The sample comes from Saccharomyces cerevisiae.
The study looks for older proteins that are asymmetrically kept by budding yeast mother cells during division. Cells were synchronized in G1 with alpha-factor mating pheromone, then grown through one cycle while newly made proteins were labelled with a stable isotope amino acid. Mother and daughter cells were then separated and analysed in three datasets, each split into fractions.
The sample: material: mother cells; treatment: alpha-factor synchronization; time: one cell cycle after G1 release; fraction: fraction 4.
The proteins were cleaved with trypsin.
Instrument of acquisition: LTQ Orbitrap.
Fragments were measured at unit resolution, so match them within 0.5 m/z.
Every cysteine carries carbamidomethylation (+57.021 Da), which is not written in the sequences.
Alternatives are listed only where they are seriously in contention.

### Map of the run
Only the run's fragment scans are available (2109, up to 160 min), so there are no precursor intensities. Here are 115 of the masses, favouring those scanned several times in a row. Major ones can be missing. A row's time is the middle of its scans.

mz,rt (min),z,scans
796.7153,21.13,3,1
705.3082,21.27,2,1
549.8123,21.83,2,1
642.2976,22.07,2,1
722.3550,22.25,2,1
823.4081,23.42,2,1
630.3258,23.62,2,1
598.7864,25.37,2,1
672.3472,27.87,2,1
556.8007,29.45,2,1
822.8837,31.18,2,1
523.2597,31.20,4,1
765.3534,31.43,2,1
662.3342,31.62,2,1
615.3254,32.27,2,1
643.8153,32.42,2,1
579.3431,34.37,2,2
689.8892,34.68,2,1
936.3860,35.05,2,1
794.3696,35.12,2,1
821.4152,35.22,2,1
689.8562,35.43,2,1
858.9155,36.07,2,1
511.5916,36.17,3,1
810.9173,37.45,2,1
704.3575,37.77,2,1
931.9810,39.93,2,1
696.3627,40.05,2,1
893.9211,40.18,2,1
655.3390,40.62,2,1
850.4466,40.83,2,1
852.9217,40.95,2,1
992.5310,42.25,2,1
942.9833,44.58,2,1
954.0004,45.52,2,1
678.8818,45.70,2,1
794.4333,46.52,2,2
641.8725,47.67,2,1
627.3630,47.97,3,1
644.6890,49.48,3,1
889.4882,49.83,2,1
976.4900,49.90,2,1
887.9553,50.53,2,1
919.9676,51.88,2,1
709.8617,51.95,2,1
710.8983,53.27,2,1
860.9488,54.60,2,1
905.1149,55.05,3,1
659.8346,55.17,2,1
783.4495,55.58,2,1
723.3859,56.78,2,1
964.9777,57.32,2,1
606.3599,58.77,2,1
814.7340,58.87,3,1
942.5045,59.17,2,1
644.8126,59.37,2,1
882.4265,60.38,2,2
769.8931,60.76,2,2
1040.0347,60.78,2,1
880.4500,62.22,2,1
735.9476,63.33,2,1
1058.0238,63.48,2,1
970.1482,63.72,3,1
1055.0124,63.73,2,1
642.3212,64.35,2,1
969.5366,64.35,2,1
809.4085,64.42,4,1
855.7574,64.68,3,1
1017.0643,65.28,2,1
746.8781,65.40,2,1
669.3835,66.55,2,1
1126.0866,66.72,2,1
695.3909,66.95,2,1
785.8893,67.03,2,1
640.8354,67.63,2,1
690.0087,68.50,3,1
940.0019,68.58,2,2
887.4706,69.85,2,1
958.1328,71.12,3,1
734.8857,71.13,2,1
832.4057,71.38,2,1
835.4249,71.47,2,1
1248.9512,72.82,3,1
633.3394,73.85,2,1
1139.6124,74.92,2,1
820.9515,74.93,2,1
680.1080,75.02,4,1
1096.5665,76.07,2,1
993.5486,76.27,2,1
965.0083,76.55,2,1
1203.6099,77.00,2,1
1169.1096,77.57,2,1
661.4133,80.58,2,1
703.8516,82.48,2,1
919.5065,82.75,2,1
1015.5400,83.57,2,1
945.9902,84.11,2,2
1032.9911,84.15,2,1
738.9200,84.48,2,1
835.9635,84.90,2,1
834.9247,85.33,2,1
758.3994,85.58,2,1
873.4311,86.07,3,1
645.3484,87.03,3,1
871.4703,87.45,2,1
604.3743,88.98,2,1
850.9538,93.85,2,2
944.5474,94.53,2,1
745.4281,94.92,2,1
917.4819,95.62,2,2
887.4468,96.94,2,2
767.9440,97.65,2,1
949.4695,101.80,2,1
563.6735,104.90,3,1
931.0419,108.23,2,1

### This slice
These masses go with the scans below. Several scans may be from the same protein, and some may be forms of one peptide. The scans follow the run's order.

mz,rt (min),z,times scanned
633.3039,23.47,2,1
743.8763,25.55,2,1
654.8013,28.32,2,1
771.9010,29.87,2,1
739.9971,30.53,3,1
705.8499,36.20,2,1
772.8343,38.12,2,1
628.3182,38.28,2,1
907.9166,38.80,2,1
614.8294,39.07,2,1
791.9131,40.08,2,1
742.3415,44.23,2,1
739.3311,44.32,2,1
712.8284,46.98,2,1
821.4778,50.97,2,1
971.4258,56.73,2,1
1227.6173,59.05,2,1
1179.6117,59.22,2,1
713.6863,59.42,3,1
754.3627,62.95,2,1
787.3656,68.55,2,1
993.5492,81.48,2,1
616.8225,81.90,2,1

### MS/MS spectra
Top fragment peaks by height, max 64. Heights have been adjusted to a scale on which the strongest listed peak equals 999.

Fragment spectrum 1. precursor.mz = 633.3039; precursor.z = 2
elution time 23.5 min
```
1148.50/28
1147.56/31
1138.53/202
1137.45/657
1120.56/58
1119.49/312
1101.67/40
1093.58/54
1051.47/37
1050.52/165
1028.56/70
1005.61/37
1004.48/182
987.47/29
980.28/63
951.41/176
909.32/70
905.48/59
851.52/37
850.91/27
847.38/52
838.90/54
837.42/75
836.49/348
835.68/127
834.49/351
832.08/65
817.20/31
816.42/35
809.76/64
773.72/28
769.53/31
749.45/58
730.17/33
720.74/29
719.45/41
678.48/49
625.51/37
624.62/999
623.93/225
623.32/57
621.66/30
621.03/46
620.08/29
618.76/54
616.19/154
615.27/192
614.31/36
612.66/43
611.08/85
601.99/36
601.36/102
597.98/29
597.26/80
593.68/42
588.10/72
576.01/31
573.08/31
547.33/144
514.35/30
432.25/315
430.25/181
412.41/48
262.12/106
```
Annotation: [(262.12, "y2"), (430.25, "b4"), (432.25, "y4"), (547.33, "y5"), (624.62, "p-H2O 2+"), (719.45, "b7"), (749.45, "y7"), (816.42, "b8-H2O"), (834.49, "b8"), (835.68, "b8 isotope"), (836.49, "y8"), (837.42, "y8 isotope"), (905.48, "b9"), (951.41, "y9"), (987.47, "b10-NH3"), (1004.48, "b10"), (1005.61, "b10 isotope"), (1050.52, "y10"), (1051.47, "y10 isotope"), (1119.49, "b11"), (1137.45, "y11"), (1138.53, "y11 isotope")]
Suggested sequence: KSVDSAMDAVDK
Assignment confidence: 99%
Alternatives: none
Protein: Elongation factor 1-gamma 1 (CAM1, P29547)

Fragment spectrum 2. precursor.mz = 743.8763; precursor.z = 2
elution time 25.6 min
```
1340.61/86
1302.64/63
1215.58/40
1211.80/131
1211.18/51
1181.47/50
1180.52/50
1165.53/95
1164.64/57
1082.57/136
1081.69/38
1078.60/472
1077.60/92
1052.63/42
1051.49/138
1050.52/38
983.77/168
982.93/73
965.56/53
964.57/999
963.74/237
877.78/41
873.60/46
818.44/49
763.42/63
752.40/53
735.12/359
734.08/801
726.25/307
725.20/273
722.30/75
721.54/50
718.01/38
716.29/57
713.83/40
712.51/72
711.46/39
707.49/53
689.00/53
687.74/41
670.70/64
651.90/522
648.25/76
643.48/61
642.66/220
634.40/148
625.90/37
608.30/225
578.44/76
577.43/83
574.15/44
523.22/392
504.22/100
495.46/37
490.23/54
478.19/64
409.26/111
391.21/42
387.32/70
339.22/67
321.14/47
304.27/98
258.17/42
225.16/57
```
Annotation: [(391.21, "b4-H2O"), (409.26, "b4"), (523.22, "b5"), (608.30, "y10 2+"), (651.90, "y11 2+"), (752.40, "y6"), (964.57, "y8"), (965.56, "y8 isotope"), (1078.60, "y9"), (1215.58, "y10"), (1302.64, "y11")]
Suggested sequence: AISHNPDLEVEEK[Label:13C(6)]
Assignment confidence: 75%
Alternatives: something else [25%]
Protein: Essential for maintenance of the cell wall protein 1 (EMW1, P42842), if the peptide is right

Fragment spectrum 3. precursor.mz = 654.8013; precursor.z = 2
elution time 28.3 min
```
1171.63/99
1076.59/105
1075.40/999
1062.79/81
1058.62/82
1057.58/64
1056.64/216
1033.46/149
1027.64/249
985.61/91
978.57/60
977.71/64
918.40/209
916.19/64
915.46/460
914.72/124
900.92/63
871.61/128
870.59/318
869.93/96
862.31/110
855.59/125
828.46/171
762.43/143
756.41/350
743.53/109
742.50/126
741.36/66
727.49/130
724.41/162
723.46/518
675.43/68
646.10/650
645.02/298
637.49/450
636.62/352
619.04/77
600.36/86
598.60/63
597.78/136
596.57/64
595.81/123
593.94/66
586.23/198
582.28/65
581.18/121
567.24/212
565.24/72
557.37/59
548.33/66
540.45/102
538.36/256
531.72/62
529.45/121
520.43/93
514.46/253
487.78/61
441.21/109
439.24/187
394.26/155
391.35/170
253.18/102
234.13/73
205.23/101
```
Annotation: [(253.18, "b2"), (439.24, "b4"), (529.45, "y4"), (586.23, "b5"), (646.10, "p-H2O 2+"), (723.46, "y6"), (724.41, "y6 isotope"), (762.43, "b7-H2O"), (870.59, "y7"), (871.61, "y7 isotope"), (918.40, "b8-H2O"), (985.61, "y8"), (1033.46, "b9"), (1056.64, "y9"), (1057.58, "y9 isotope"), (1171.63, "y10")]
Suggested sequence: HDADFPPRPQE
Assignment confidence: 99%
Alternatives: none
Protein: Mitogen-activated protein kinase SLT2/MPK1 (SLT2, Q00772)

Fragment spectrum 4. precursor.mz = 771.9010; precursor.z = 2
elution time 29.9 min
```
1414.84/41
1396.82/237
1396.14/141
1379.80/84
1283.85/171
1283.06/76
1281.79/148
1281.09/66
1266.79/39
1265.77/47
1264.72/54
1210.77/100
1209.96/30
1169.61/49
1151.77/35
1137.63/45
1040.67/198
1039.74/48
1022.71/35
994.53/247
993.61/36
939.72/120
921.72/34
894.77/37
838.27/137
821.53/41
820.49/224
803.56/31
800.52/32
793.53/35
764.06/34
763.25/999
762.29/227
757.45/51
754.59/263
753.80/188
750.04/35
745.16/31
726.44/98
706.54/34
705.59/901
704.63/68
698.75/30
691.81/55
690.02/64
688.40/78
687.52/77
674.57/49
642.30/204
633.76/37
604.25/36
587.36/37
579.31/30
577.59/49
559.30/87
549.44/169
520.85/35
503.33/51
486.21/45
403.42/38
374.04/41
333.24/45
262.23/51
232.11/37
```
Annotation: [(232.11, "a2"), (486.21, "b4-NH3"), (503.33, "b4"), (549.44, "y5"), (587.36, "b5-NH3"), (604.25, "b5"), (642.30, "y11 2+"), (763.25, "p-H2O 2+"), (921.72, "y8-H2O"), (939.72, "y8"), (994.53, "b8"), (1022.71, "y9-H2O"), (1040.67, "y9"), (1151.77, "y10-H2O"), (1283.85, "y11")]
Suggested sequence: CVNETLDR[Label:13C(6)]PLADK[Label:13C(6)]
Assignment confidence: 99%
Alternatives: none
Protein: rDNA transcriptional regulator POL5 (POL5, P39985)

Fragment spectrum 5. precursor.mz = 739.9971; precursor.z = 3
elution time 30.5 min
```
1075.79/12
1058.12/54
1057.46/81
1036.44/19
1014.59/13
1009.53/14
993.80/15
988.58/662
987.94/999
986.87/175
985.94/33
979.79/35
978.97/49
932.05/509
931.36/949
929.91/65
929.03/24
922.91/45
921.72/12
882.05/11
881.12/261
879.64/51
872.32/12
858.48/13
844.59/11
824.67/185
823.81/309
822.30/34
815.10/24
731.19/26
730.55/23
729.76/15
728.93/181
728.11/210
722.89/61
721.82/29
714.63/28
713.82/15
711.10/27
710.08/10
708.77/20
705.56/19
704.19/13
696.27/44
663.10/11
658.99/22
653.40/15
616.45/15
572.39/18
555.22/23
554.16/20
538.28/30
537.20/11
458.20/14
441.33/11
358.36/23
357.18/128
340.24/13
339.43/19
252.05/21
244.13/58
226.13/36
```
Annotation: [(226.13, "b2-H2O"), (244.13, "b2"), (357.18, "b3"), (358.36, "b3 isotope"), (538.28, "y8 2+"), (554.16, "b5-H2O"), (555.22, "b5-NH3"), (711.10, "y11 2+"), (823.81, "y13 2+"), (881.12, "y14 2+"), (931.36, "y15 2+"), (978.97, "y16-H2O 2+"), (987.94, "y16 2+"), (1057.46, "y8-H2O")]
Suggested sequence: NEITNPESEEPCHLHYDK[Label:13C(6)]
Assignment confidence: 90%
Alternatives: none
Protein: S-methyl-5'-thioadenosine phosphorylase (MEU1, Q07938)

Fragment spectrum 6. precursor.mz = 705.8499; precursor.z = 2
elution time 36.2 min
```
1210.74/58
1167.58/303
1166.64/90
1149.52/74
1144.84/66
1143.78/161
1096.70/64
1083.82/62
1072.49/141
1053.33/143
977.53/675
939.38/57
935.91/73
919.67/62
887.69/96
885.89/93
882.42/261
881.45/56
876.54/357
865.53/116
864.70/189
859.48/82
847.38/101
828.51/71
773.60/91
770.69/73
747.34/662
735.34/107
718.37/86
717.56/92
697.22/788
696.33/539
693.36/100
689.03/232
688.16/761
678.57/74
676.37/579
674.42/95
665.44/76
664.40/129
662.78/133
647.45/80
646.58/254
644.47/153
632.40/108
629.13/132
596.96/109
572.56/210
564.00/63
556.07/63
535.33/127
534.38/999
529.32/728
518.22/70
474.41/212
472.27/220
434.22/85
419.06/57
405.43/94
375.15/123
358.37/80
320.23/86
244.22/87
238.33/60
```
Annotation: [(518.22, "y5-NH3"), (529.32, "b5"), (697.22, "p-H2O 2+"), (859.48, "b8-NH3"), (876.54, "b8"), (882.42, "y8"), (1096.70, "y10"), (1210.74, "y11")]
Suggested sequence: AENLTEAFGNNPK[Label:13C(6)]
Assignment confidence: 30%
Alternatives: something else [70%]
Protein: NADPH-dependent methylglyoxal reductase GRE2 (GRE2, Q12068), if the peptide is right

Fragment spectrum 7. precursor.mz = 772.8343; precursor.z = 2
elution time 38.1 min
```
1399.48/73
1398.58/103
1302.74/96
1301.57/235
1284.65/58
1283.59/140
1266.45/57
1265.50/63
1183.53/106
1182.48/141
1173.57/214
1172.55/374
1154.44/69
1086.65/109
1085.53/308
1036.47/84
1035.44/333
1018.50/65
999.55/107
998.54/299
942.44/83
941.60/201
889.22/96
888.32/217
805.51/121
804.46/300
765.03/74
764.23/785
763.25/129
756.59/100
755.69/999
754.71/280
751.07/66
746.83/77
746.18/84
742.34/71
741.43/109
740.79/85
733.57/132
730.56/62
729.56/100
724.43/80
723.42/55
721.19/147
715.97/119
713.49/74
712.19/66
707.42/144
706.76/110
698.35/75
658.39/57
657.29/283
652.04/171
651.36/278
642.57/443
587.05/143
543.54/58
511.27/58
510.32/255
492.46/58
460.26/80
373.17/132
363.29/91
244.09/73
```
Annotation: [(244.09, "b2"), (363.29, "y3"), (373.17, "b3"), (460.26, "b4"), (510.32, "y4"), (511.27, "y4 isotope"), (543.54, "y9 2+"), (587.05, "y10 2+"), (642.57, "b11 2+ or y11-H2O 2+"), (651.36, "y11 2+"), (657.29, "y5"), (658.39, "y5 isotope"), (715.97, "y12 2+"), (723.42, "b7-H2O"), (741.43, "b7"), (764.23, "p-H2O 2+"), (804.46, "y6"), (805.51, "y6 isotope"), (888.32, "b8"), (889.22, "b8 isotope"), (941.60, "y7"), (942.44, "y7 isotope"), (998.54, "y8"), (999.55, "y8 isotope"), (1018.50, "b9-NH3"), (1035.44, "b9"), (1036.47, "b9 isotope"), (1085.53, "y9"), (1086.65, "y9 isotope"), (1172.55, "y10"), (1173.57, "y10 isotope"), (1182.48, "b10"), (1183.53, "b10 isotope"), (1265.50, "b11-H2O"), (1283.59, "b11"), (1301.57, "y11"), (1302.74, "y11 isotope"), (1398.58, "b12"), (1399.48, "b12 isotope")]
Suggested sequence: NEESSGHFFFTDK
Assignment confidence: 99%
Alternatives: none
Protein: U3 small nucleolar RNA-associated protein 4 (UTP4, Q06679)

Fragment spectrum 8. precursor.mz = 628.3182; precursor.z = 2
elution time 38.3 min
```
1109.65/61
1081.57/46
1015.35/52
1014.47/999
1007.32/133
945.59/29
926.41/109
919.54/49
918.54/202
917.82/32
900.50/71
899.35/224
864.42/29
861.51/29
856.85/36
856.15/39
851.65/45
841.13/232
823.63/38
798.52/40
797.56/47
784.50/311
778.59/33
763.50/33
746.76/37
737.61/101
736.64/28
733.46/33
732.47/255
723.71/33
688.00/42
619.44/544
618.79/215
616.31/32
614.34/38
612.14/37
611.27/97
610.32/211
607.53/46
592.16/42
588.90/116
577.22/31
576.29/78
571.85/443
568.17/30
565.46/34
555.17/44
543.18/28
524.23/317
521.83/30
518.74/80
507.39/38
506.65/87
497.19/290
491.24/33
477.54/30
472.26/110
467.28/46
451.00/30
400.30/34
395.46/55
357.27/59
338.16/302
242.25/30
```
Annotation: [(242.25, "b2"), (338.16, "y2"), (357.27, "b3"), (467.28, "y3"), (472.26, "b4"), (524.23, "y4"), (571.85, "y9 2+"), (732.47, "b6"), (733.46, "b6 isotope"), (784.50, "y6"), (899.35, "y7"), (918.54, "b8"), (919.54, "b8 isotope"), (1014.47, "y8"), (1015.35, "y8 isotope"), (1081.57, "b9")]
Suggested sequence: IKDDFLGEYR
Assignment confidence: 99%
Alternatives: none
Protein: Ribokinase (RBK1, P25332)

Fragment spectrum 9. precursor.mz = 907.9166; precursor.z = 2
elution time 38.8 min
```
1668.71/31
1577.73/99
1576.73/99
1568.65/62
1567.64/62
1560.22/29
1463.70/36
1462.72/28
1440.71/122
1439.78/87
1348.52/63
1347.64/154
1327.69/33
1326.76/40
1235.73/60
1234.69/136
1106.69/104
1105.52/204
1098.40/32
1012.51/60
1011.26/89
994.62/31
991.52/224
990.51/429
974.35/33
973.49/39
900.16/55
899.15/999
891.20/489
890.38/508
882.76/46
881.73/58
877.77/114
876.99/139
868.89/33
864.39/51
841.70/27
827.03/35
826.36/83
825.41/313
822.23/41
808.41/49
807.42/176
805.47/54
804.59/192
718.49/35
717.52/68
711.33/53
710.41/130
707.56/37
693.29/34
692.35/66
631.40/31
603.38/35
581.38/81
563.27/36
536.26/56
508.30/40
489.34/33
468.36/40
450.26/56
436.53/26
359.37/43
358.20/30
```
Annotation: [(358.20, "y3-H2O"), (359.37, "y3-NH3"), (450.26, "b4-H2O"), (468.36, "b4"), (489.34, "y4"), (563.27, "b5-H2O"), (581.38, "b5"), (603.38, "y5"), (692.35, "b6-H2O"), (710.41, "b6"), (711.33, "b6 isotope"), (717.52, "y6"), (718.49, "y6 isotope"), (804.59, "y7"), (805.47, "y7 isotope"), (807.42, "b7-H2O"), (825.41, "b7"), (826.36, "b7 isotope"), (899.15, "p-H2O 2+"), (973.49, "y8-NH3"), (990.51, "y8"), (991.52, "y8 isotope"), (994.62, "b8-NH3"), (1011.26, "b8"), (1098.40, "b9"), (1105.52, "y9"), (1106.69, "y9 isotope"), (1234.69, "y10"), (1235.73, "y10 isotope"), (1326.76, "b11"), (1327.69, "b11 isotope"), (1347.64, "y11"), (1348.52, "y11 isotope"), (1439.78, "b12"), (1462.72, "y12"), (1567.64, "b13"), (1568.65, "b13 isotope"), (1576.73, "y13"), (1577.73, "y13 isotope"), (1668.71, "b14")]
Suggested sequence: HTNDIEDWSNNIQTK
Assignment confidence: 99%
Alternatives: none
Protein: Chitin synthase 3 (CHS3, P29465)

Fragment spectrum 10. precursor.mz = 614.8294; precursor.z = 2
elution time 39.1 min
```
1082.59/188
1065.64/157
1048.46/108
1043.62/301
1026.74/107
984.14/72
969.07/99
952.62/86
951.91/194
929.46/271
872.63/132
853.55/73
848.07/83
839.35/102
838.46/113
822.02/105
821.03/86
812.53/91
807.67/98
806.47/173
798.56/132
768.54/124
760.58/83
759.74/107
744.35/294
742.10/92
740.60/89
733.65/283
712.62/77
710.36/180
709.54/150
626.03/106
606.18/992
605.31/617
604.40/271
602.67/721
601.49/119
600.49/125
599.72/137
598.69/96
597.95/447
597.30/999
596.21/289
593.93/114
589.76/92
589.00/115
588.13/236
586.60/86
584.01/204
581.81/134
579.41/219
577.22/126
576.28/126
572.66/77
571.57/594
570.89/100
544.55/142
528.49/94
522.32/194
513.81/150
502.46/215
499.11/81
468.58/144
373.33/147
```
Annotation: [(373.33, "y3"), (502.46, "y4"), (579.41, "y10 2+"), (596.21, "b6-H2O"), (597.30, "b6-NH3"), (606.18, "p-H2O 2+"), (710.36, "b7-NH3"), (744.35, "y6"), (838.46, "b8-H2O"), (872.63, "y7"), (929.46, "y8"), (1043.62, "y9"), (1065.64, "b10-NH3"), (1082.59, "b10")]
Suggested sequence: ANNGQELEILK
Assignment confidence: 99%
Alternatives: none
Protein: Protein PAM1 (PAM1, P37304)

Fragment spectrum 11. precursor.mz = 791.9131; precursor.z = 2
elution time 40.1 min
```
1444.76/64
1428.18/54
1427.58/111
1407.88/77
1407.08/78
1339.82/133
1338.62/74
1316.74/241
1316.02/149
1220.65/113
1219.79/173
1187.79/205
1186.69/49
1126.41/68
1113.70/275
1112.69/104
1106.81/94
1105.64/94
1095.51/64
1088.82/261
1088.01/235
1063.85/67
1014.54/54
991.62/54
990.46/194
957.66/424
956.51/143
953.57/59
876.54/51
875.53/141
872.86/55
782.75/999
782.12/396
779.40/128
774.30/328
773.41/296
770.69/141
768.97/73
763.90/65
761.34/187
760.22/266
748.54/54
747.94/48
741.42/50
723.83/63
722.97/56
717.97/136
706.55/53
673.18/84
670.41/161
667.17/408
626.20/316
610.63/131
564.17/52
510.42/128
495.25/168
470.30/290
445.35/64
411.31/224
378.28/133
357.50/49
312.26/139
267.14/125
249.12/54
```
Annotation: [(249.12, "b2-H2O"), (267.14, "b2"), (378.28, "b3-H2O"), (470.30, "y9-H2O 2+"), (495.25, "b4"), (626.20, "b5"), (782.75, "p-H2O 2+"), (957.66, "y9"), (990.46, "b9-H2O"), (991.62, "b9-H2O isotope"), (1088.82, "y10"), (1186.69, "b11-H2O"), (1187.79, "y11"), (1316.74, "y12")]
Suggested sequence: HEEVMPLTAVPEPK[Label:13C(6)]
Assignment confidence: 70%
Alternatives: something else [30%]
Protein: Ribosome biogenesis protein ERB1 (ERB1, Q04660), if the peptide is right

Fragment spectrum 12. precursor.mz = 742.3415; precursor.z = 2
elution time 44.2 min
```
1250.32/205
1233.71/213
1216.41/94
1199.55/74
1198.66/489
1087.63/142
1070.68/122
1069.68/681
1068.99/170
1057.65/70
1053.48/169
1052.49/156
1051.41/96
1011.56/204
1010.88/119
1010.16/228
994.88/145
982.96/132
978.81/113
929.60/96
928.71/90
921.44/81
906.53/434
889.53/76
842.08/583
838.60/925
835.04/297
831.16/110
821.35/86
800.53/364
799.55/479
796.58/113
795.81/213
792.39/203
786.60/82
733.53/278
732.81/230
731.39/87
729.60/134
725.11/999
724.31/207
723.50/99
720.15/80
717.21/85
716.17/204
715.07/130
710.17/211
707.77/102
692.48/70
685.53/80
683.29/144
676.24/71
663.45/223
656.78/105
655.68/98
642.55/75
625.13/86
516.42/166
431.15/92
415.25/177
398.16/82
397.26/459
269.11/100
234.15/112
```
Annotation: [(269.11, "b3-NH3"), (415.25, "b4"), (516.42, "y4"), (663.45, "y5"), (676.24, "y11-H2O 2+"), (685.53, "y11 2+"), (692.48, "b6"), (733.53, "p-H2O 2+"), (792.39, "y6"), (821.35, "b7"), (889.53, "y7-NH3"), (906.53, "y7"), (1053.48, "a9"), (1069.68, "y8"), (1070.68, "y8 isotope"), (1198.66, "y9"), (1199.55, "y9 isotope")]
Suggested sequence: NGNEYNEFLYSK[Label:13C(6)]
Assignment confidence: 99%
Alternatives: none
Protein: Cytochrome b-c1 complex subunit 8, mitochondrial (QCR8, P08525)

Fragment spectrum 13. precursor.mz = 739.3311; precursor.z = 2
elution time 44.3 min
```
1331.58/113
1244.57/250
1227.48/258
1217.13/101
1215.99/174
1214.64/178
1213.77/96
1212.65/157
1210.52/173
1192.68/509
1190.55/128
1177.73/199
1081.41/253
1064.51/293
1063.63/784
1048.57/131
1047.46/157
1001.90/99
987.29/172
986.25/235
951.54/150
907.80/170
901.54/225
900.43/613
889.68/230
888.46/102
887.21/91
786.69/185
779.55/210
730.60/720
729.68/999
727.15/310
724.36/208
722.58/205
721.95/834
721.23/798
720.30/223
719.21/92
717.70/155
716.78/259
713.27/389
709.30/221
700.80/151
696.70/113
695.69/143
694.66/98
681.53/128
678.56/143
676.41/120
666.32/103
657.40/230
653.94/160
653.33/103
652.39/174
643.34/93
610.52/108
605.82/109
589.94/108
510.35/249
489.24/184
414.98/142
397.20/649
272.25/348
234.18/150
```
Against scan 12, this peptide measures about 6.02 Da lighter. Shifted by that mass: scan 12's y4 to 510.35, y5 to 657.40, y7 to 900.43, y8 to 1063.63, y9 to 1192.68.
Annotation: [(234.18, "y2"), (397.20, "y3"), (510.35, "y4"), (653.94, "y10 2+"), (657.40, "y5"), (900.43, "y7"), (901.54, "y7 isotope"), (1063.63, "y8"), (1081.41, "b9"), (1192.68, "y9"), (1227.48, "b10-NH3"), (1244.57, "b10"), (1331.58, "b11")]
Suggested sequence: NGNEYNEFLYSK
Assignment confidence: 99%
Alternatives: none
Protein: Cytochrome b-c1 complex subunit 8, mitochondrial (QCR8, P08525)

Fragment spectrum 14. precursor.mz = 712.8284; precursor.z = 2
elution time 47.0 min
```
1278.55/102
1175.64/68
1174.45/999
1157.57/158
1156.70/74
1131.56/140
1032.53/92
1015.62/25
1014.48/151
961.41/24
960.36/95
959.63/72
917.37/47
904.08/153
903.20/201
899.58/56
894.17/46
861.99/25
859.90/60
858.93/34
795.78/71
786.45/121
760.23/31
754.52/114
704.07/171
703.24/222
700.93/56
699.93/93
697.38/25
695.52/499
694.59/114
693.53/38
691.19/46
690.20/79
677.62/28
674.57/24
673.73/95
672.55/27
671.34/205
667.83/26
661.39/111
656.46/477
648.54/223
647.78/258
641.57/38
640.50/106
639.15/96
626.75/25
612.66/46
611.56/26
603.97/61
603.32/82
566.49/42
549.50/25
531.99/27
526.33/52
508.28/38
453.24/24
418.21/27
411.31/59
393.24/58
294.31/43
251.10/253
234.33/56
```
Annotation: [(251.10, "b2"), (294.31, "y2"), (411.31, "b3"), (526.33, "b4"), (639.15, "b5"), (656.46, "y10 2+"), (671.34, "y5"), (754.52, "b6"), (786.45, "y6"), (917.37, "b7"), (1014.48, "y8"), (1015.62, "y8 isotope"), (1032.53, "b8"), (1131.56, "b9"), (1157.57, "y9-NH3"), (1174.45, "y9"), (1175.64, "y9 isotope"), (1278.55, "b10")]
Suggested sequence: LHCDIDYDVFK
Assignment confidence: 99%
Alternatives: none
Protein: Alpha-1,2 mannosyltransferase KTR1 (KTR1, P27810)

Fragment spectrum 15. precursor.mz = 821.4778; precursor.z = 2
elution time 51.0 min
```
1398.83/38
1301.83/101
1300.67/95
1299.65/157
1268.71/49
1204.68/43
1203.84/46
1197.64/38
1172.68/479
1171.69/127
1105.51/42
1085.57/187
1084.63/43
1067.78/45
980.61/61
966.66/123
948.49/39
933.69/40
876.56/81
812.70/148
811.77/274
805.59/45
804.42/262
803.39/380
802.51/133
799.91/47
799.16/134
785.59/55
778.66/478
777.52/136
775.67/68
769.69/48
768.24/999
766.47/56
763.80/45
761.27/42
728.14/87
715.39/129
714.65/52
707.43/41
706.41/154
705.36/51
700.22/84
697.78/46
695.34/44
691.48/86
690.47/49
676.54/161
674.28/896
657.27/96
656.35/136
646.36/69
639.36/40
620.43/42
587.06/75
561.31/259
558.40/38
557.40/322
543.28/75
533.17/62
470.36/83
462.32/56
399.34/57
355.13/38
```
Annotation: [(470.36, "b4"), (587.06, "y11 2+"), (676.54, "y6"), (695.34, "b6"), (715.39, "y13 2+"), (766.47, "b7"), (775.67, "y7"), (876.56, "y8"), (948.49, "b9-H2O"), (966.66, "b9"), (1172.68, "y11"), (1301.83, "y12")]
Suggested sequence: VIQEPQATVLPVVDK[Label:13C(6)]
Assignment confidence: 99%
Alternatives: none
Protein: Ubiquitin carboxyl-terminal hydrolase 3 (UBP3, Q01477)

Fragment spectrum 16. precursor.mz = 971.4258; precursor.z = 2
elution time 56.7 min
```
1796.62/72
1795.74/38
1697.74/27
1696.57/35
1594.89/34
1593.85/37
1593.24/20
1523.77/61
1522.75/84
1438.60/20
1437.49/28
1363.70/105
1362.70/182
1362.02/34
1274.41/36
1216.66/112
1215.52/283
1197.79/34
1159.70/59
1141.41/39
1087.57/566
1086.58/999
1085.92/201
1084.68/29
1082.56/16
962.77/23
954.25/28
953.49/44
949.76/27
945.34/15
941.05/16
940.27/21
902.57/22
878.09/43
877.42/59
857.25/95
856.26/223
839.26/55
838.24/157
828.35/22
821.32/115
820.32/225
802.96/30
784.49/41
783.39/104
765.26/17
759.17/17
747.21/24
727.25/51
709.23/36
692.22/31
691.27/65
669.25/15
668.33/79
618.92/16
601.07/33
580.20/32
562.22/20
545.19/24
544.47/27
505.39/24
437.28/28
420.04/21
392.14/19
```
Annotation: [(392.14, "a4"), (420.04, "b4"), (562.22, "b5-H2O"), (580.20, "b5"), (709.23, "b6-H2O"), (727.25, "b6"), (828.35, "a7"), (838.24, "b7-H2O"), (856.26, "b7"), (857.25, "b7 isotope"), (877.42, "y14 2+"), (902.57, "y7"), (953.49, "b8"), (1086.58, "y9"), (1087.57, "y9 isotope"), (1215.52, "y10"), (1216.66, "y10 isotope"), (1362.70, "y11"), (1363.70, "y11 isotope"), (1522.75, "y12"), (1523.77, "y12 isotope"), (1593.85, "y13"), (1594.89, "y13 isotope")]
Suggested sequence: STCACFEPSLDYCVVK[Label:13C(6)]
Assignment confidence: 99%
Alternatives: none
Protein: Multifunctional protein URA2 (URA2, P07259)

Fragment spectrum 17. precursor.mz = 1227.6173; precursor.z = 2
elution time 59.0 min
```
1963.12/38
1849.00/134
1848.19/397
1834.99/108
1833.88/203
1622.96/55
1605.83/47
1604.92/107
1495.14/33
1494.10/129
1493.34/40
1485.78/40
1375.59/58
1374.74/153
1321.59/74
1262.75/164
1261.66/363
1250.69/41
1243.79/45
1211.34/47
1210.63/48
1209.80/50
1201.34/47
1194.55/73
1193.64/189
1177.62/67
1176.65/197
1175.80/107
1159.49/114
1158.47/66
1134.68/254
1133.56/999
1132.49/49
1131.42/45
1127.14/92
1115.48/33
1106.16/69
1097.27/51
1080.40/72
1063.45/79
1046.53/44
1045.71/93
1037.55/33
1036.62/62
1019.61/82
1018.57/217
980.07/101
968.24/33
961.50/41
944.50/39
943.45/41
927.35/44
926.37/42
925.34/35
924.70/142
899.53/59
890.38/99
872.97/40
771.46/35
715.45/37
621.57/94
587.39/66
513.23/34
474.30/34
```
Annotation: [(474.30, "y4-H2O"), (621.57, "y5"), (924.70, "y15 2+"), (943.45, "b8-H2O"), (961.50, "b8"), (1018.57, "y8-H2O"), (1019.61, "y8-H2O isotope"), (1036.62, "y8"), (1037.55, "y8 isotope"), (1045.71, "y17 2+"), (1127.14, "y18 2+"), (1133.56, "y9"), (1134.68, "y9 isotope"), (1250.69, "y10-NH3"), (1321.59, "b11"), (1494.10, "y12"), (1495.14, "y12 isotope"), (1604.92, "y13-H2O"), (1605.83, "y13-H2O isotope"), (1622.96, "y13"), (1833.88, "b15"), (1834.99, "b15 isotope"), (1848.19, "y15"), (1849.00, "y15 isotope"), (1963.12, "b16")]
Suggested sequence: SNYNQPQELIK[Label:13C(6)]PNWDEELPK[Label:13C(6)]
Assignment confidence: 99%
Alternatives: none
Protein: ATP-dependent RNA helicase DBP2 (DBP2, P24783)

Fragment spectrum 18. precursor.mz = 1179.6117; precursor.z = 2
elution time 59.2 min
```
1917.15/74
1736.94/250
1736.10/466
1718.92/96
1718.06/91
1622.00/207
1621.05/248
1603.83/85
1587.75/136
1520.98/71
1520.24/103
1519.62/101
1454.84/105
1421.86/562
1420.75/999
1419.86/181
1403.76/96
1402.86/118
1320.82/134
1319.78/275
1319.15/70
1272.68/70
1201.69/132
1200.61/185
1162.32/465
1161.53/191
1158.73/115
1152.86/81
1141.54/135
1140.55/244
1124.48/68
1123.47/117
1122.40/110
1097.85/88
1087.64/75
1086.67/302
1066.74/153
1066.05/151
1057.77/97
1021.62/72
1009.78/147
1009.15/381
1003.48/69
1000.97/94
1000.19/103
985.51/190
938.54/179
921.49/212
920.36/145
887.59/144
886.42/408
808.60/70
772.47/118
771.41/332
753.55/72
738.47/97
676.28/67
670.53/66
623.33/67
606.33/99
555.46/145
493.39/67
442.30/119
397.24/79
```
Annotation: -
Suggested sequence: no peptide assigned

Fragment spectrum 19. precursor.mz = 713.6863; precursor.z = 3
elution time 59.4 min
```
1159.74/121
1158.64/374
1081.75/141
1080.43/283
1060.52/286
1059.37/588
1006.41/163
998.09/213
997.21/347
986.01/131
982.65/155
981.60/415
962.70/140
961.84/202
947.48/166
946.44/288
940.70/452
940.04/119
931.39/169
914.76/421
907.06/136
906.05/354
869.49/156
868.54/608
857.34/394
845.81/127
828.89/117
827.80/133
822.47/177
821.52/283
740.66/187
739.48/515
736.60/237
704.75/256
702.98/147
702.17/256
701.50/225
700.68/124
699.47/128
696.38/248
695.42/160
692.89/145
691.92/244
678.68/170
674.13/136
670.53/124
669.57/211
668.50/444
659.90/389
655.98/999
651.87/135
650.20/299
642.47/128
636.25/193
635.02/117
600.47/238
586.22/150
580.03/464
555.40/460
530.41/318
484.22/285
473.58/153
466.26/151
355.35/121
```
Annotation: [(355.35, "y3"), (466.26, "y4-H2O"), (484.22, "y4"), (530.41, "b9 2+"), (555.40, "y5"), (580.03, "b10 2+"), (668.50, "y6"), (669.57, "y6 isotope"), (691.92, "b12-H2O 2+"), (736.60, "b13 2+"), (739.48, "y7"), (740.66, "y7 isotope"), (857.34, "b7-H2O"), (868.54, "y8"), (869.49, "y8 isotope"), (946.44, "b8"), (947.48, "b8 isotope"), (961.84, "b17 2+"), (981.60, "y9"), (982.65, "y9 isotope"), (997.21, "b18 2+"), (1158.64, "b10"), (1159.74, "b10 isotope")]
Suggested sequence: RADEENCAIVLEAIAEHAK
Assignment confidence: 99%
Alternatives: none
Protein: Uncharacterized protein YDR391C (YDR391C, Q04170)

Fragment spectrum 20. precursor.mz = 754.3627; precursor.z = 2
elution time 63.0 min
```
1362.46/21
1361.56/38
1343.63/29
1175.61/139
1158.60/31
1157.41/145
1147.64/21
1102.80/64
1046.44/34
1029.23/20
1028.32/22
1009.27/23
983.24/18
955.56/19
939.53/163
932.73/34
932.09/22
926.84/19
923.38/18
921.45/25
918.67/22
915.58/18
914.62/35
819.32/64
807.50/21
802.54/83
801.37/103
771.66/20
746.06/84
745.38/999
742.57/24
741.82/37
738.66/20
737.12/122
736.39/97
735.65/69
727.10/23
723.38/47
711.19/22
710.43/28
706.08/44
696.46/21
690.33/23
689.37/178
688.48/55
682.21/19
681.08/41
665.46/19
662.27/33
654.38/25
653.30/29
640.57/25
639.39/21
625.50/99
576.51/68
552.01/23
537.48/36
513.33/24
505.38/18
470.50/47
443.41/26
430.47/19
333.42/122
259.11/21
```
Annotation: [(259.11, "b2"), (333.42, "y2"), (470.50, "y7 2+"), (552.01, "y8 2+"), (576.51, "y4"), (625.50, "y9 2+"), (689.37, "y5"), (690.33, "y5 isotope"), (745.38, "p-H2O 2+"), (801.37, "b6-H2O"), (819.32, "b6"), (914.62, "b7-H2O"), (915.58, "b7-H2O isotope"), (921.45, "y7-H2O"), (939.53, "y7"), (1046.44, "b8"), (1102.80, "y8"), (1147.64, "a9"), (1157.41, "b9-H2O"), (1175.61, "b9"), (1343.63, "b10-H2O"), (1361.56, "b10"), (1362.46, "b10 isotope")]
Suggested sequence: EEFYHILNEWK
Assignment confidence: 99%
Alternatives: none
Protein: Methylenetetrahydrofolate reductase 2 (MET13, P53128)

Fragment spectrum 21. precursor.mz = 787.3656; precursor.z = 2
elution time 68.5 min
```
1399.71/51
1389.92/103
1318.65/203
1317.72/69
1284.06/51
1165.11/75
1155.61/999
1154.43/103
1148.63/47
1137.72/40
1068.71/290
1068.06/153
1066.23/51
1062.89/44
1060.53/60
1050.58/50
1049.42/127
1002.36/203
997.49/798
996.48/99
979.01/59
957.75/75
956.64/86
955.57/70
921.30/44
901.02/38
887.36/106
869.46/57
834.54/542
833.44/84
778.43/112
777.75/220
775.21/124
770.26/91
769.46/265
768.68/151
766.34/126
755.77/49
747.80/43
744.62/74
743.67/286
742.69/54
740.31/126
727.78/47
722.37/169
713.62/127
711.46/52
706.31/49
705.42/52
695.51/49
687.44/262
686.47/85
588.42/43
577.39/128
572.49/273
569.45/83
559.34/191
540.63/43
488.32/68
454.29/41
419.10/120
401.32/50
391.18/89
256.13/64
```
Annotation: [(256.13, "b3"), (391.18, "a4 or y3-H2O"), (401.32, "b4-H2O"), (419.10, "b4"), (488.32, "b5-H2O"), (559.34, "b6-H2O"), (569.45, "y9-H2O 2+"), (572.49, "y4"), (577.39, "b6"), (686.47, "y11-H2O 2+"), (687.44, "y5"), (695.51, "y11 2+"), (722.37, "b7-H2O"), (740.31, "b7"), (778.43, "p-H2O 2+"), (834.54, "y6"), (869.46, "b8-H2O"), (887.36, "b8"), (997.49, "y7"), (1002.36, "b9"), (1068.71, "y8"), (1155.61, "y9"), (1318.65, "y10"), (1389.92, "y11")]
Suggested sequence: SPAYSAYFDYLDR[Label:13C(6)]
Assignment confidence: 99%
Alternatives: none
Protein: Alpha-1,2 mannosyltransferase KTR1 (KTR1, P27810)

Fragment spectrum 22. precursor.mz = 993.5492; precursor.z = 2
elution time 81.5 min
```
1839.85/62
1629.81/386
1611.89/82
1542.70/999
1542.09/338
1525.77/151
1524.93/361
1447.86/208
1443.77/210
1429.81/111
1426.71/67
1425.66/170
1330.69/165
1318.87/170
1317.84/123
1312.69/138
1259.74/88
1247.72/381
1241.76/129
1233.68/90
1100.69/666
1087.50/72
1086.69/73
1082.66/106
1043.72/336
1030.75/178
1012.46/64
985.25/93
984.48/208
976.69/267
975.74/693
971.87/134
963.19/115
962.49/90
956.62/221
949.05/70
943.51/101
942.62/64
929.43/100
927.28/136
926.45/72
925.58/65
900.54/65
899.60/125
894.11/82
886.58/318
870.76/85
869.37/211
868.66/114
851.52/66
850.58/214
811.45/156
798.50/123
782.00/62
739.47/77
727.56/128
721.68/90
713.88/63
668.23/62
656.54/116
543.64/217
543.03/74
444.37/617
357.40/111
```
Annotation: [(656.54, "y6"), (721.68, "b7-H2O"), (739.47, "b7"), (868.66, "b8-H2O"), (886.58, "b8"), (1082.66, "y10-H2O"), (1100.69, "y10"), (1247.72, "y11"), (1312.69, "b12-H2O"), (1318.87, "y12"), (1330.69, "b12"), (1429.81, "y13-NH3"), (1524.93, "b14-NH3"), (1525.77, "b14-NH3 isotope"), (1542.09, "b14"), (1839.85, "b17")]
Suggested sequence: VIDVIKAFDKNSPNIANK
Assignment confidence: 70%
Alternatives: something else [30%]
Protein: Acyl carrier protein, mitochondrial (ACP1, P32463), if the peptide is right

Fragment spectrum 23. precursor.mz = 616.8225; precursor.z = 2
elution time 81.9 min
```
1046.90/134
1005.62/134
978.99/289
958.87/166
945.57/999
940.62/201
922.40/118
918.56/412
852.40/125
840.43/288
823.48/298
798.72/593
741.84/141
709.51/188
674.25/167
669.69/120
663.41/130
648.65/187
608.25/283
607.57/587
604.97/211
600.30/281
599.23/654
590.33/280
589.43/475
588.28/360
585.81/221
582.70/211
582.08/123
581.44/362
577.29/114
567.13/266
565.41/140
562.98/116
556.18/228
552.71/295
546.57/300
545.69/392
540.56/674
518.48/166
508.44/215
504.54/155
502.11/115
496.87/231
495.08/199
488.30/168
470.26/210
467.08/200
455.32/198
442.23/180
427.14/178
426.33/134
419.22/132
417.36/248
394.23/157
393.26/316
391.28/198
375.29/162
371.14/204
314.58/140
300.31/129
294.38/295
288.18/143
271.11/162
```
Annotation: [(288.18, "b2"), (294.38, "y2"), (375.29, "y3-H2O"), (393.26, "y3"), (417.36, "b3-H2O"), (540.56, "y4"), (607.57, "p-H2O 2+"), (669.69, "y5"), (798.72, "y6"), (840.43, "b6"), (945.57, "y7")]
Suggested sequence: WTFEEFVLR[Label:13C(6)]
Assignment confidence: 99%
Alternatives: none
Protein: Myosin-2 (MYO2, P19524)

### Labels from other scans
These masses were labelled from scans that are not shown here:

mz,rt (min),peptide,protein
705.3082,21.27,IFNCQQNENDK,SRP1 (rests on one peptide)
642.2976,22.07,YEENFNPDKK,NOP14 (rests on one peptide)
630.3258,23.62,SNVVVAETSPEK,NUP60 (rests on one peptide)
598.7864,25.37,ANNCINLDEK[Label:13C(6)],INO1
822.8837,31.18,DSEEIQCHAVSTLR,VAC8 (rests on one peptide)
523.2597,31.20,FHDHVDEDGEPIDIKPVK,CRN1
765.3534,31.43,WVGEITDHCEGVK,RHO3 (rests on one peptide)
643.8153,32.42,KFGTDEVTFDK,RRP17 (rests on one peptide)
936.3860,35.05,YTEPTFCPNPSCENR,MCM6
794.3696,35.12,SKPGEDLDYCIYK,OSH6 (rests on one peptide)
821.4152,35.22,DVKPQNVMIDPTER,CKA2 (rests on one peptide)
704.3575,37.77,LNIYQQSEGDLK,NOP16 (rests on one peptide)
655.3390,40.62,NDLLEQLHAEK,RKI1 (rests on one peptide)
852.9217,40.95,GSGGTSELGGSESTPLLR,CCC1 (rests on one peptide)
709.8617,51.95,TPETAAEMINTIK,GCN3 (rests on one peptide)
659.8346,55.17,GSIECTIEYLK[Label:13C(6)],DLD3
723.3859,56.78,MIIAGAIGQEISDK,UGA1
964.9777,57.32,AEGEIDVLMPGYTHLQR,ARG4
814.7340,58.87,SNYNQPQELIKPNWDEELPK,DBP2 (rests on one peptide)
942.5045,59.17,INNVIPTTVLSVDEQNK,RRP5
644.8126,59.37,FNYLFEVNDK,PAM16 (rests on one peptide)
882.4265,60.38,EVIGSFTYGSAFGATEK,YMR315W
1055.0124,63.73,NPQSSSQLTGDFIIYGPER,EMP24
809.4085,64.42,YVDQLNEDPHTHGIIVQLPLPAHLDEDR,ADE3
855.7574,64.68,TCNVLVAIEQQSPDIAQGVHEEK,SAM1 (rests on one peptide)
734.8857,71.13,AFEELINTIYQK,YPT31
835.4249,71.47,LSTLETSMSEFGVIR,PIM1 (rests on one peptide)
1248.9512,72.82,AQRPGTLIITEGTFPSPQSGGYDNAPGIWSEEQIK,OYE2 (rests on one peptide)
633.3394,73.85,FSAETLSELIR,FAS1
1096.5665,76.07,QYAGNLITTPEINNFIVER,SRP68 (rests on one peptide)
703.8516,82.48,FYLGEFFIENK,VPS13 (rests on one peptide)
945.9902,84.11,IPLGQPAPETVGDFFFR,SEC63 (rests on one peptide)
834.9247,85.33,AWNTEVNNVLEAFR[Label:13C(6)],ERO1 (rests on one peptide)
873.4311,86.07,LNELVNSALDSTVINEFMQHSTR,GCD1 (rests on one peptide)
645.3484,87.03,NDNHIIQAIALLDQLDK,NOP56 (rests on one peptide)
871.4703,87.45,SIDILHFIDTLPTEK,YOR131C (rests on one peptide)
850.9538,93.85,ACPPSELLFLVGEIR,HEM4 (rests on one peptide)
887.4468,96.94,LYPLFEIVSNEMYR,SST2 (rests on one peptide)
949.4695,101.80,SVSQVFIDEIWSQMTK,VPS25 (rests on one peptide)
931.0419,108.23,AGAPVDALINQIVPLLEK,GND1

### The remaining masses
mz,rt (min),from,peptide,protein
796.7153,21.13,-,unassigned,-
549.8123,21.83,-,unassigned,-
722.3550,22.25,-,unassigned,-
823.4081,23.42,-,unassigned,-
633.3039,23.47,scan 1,KSVDSAMDAVDK,CAM1
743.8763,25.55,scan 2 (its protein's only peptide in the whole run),AISHNPDLEVEEK[Label:13C(6)] (uncertain),"EMW1, if the peptide is right (rests on one peptide)"
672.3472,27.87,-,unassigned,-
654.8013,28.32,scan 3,HDADFPPRPQE,SLT2
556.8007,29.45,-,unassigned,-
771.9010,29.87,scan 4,CVNETLDR[Label:13C(6)]PLADK[Label:13C(6)],POL5
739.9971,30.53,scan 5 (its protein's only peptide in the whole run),NEITNPESEEPCHLHYDK[Label:13C(6)],MEU1 (rests on one peptide)
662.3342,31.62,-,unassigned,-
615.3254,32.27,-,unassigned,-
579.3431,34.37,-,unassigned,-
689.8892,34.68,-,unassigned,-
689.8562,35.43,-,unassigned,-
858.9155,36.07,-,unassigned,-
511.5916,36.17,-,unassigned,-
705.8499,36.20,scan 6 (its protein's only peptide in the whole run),AENLTEAFGNNPK[Label:13C(6)] (only a guess),"GRE2, if the peptide is right (rests on one peptide)"
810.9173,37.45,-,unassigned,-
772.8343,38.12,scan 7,NEESSGHFFFTDK,UTP4
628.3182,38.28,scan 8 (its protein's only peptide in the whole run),IKDDFLGEYR,RBK1 (rests on one peptide)
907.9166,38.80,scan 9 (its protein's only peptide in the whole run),HTNDIEDWSNNIQTK,CHS3 (rests on one peptide)
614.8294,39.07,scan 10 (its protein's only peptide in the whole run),ANNGQELEILK,PAM1 (rests on one peptide)
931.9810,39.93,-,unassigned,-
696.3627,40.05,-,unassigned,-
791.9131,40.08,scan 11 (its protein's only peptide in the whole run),HEEVMPLTAVPEPK[Label:13C(6)] (uncertain),"ERB1, if the peptide is right (rests on one peptide)"
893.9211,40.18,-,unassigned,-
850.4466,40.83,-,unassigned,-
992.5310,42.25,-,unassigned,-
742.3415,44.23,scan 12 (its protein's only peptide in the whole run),NGNEYNEFLYSK[Label:13C(6)],QCR8 (rests on one peptide)
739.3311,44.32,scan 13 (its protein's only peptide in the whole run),NGNEYNEFLYSK,QCR8 (rests on one peptide)
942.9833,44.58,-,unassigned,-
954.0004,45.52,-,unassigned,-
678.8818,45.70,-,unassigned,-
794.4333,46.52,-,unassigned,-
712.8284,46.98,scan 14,LHCDIDYDVFK,KTR1
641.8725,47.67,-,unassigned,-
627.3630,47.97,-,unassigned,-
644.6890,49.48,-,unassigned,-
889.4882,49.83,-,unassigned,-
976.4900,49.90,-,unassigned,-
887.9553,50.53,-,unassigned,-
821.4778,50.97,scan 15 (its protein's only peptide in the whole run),VIQEPQATVLPVVDK[Label:13C(6)],UBP3 (rests on one peptide)
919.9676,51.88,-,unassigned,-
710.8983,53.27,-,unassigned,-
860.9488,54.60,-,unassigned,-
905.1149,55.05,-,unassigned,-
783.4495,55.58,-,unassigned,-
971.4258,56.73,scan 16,STCACFEPSLDYCVVK[Label:13C(6)],URA2
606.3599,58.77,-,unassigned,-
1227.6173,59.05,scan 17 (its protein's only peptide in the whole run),SNYNQPQELIK[Label:13C(6)]PNWDEELPK[Label:13C(6)],DBP2 (rests on one peptide)
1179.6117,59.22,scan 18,unassigned,-
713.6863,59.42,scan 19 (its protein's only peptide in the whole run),RADEENCAIVLEAIAEHAK,YDR391C (rests on one peptide)
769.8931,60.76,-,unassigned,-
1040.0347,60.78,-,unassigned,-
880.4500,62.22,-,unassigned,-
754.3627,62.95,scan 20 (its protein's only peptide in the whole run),EEFYHILNEWK,MET13 (rests on one peptide)
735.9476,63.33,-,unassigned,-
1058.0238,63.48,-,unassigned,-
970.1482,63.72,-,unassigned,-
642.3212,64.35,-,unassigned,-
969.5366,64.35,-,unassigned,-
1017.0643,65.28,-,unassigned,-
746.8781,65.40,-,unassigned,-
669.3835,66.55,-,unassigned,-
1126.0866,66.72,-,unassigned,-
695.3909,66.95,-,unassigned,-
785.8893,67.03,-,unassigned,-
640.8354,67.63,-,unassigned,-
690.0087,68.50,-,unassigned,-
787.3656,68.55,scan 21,SPAYSAYFDYLDR[Label:13C(6)],KTR1
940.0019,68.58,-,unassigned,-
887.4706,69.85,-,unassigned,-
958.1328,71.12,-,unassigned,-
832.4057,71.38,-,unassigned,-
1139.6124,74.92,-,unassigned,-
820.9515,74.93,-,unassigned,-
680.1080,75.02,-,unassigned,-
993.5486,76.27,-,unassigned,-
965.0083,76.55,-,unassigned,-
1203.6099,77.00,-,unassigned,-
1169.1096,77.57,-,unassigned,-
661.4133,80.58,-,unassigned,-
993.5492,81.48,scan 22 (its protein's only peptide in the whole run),VIDVIKAFDKNSPNIANK (uncertain),"ACP1, if the peptide is right (rests on one peptide)"
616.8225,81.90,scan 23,WTFEEFVLR[Label:13C(6)],MYO2
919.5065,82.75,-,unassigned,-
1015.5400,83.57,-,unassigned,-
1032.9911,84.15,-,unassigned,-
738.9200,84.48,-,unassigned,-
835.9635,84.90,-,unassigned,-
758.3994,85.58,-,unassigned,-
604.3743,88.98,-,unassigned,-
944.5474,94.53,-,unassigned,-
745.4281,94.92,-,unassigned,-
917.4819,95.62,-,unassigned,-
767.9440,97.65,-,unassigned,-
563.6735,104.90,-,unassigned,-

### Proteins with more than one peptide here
- Scans 14 and 21: 2 peptides of Alpha-1,2 mannosyltransferase KTR1 (KTR1, P27810). These scans cover residues 203-213 and 289-301 of its 393 residues.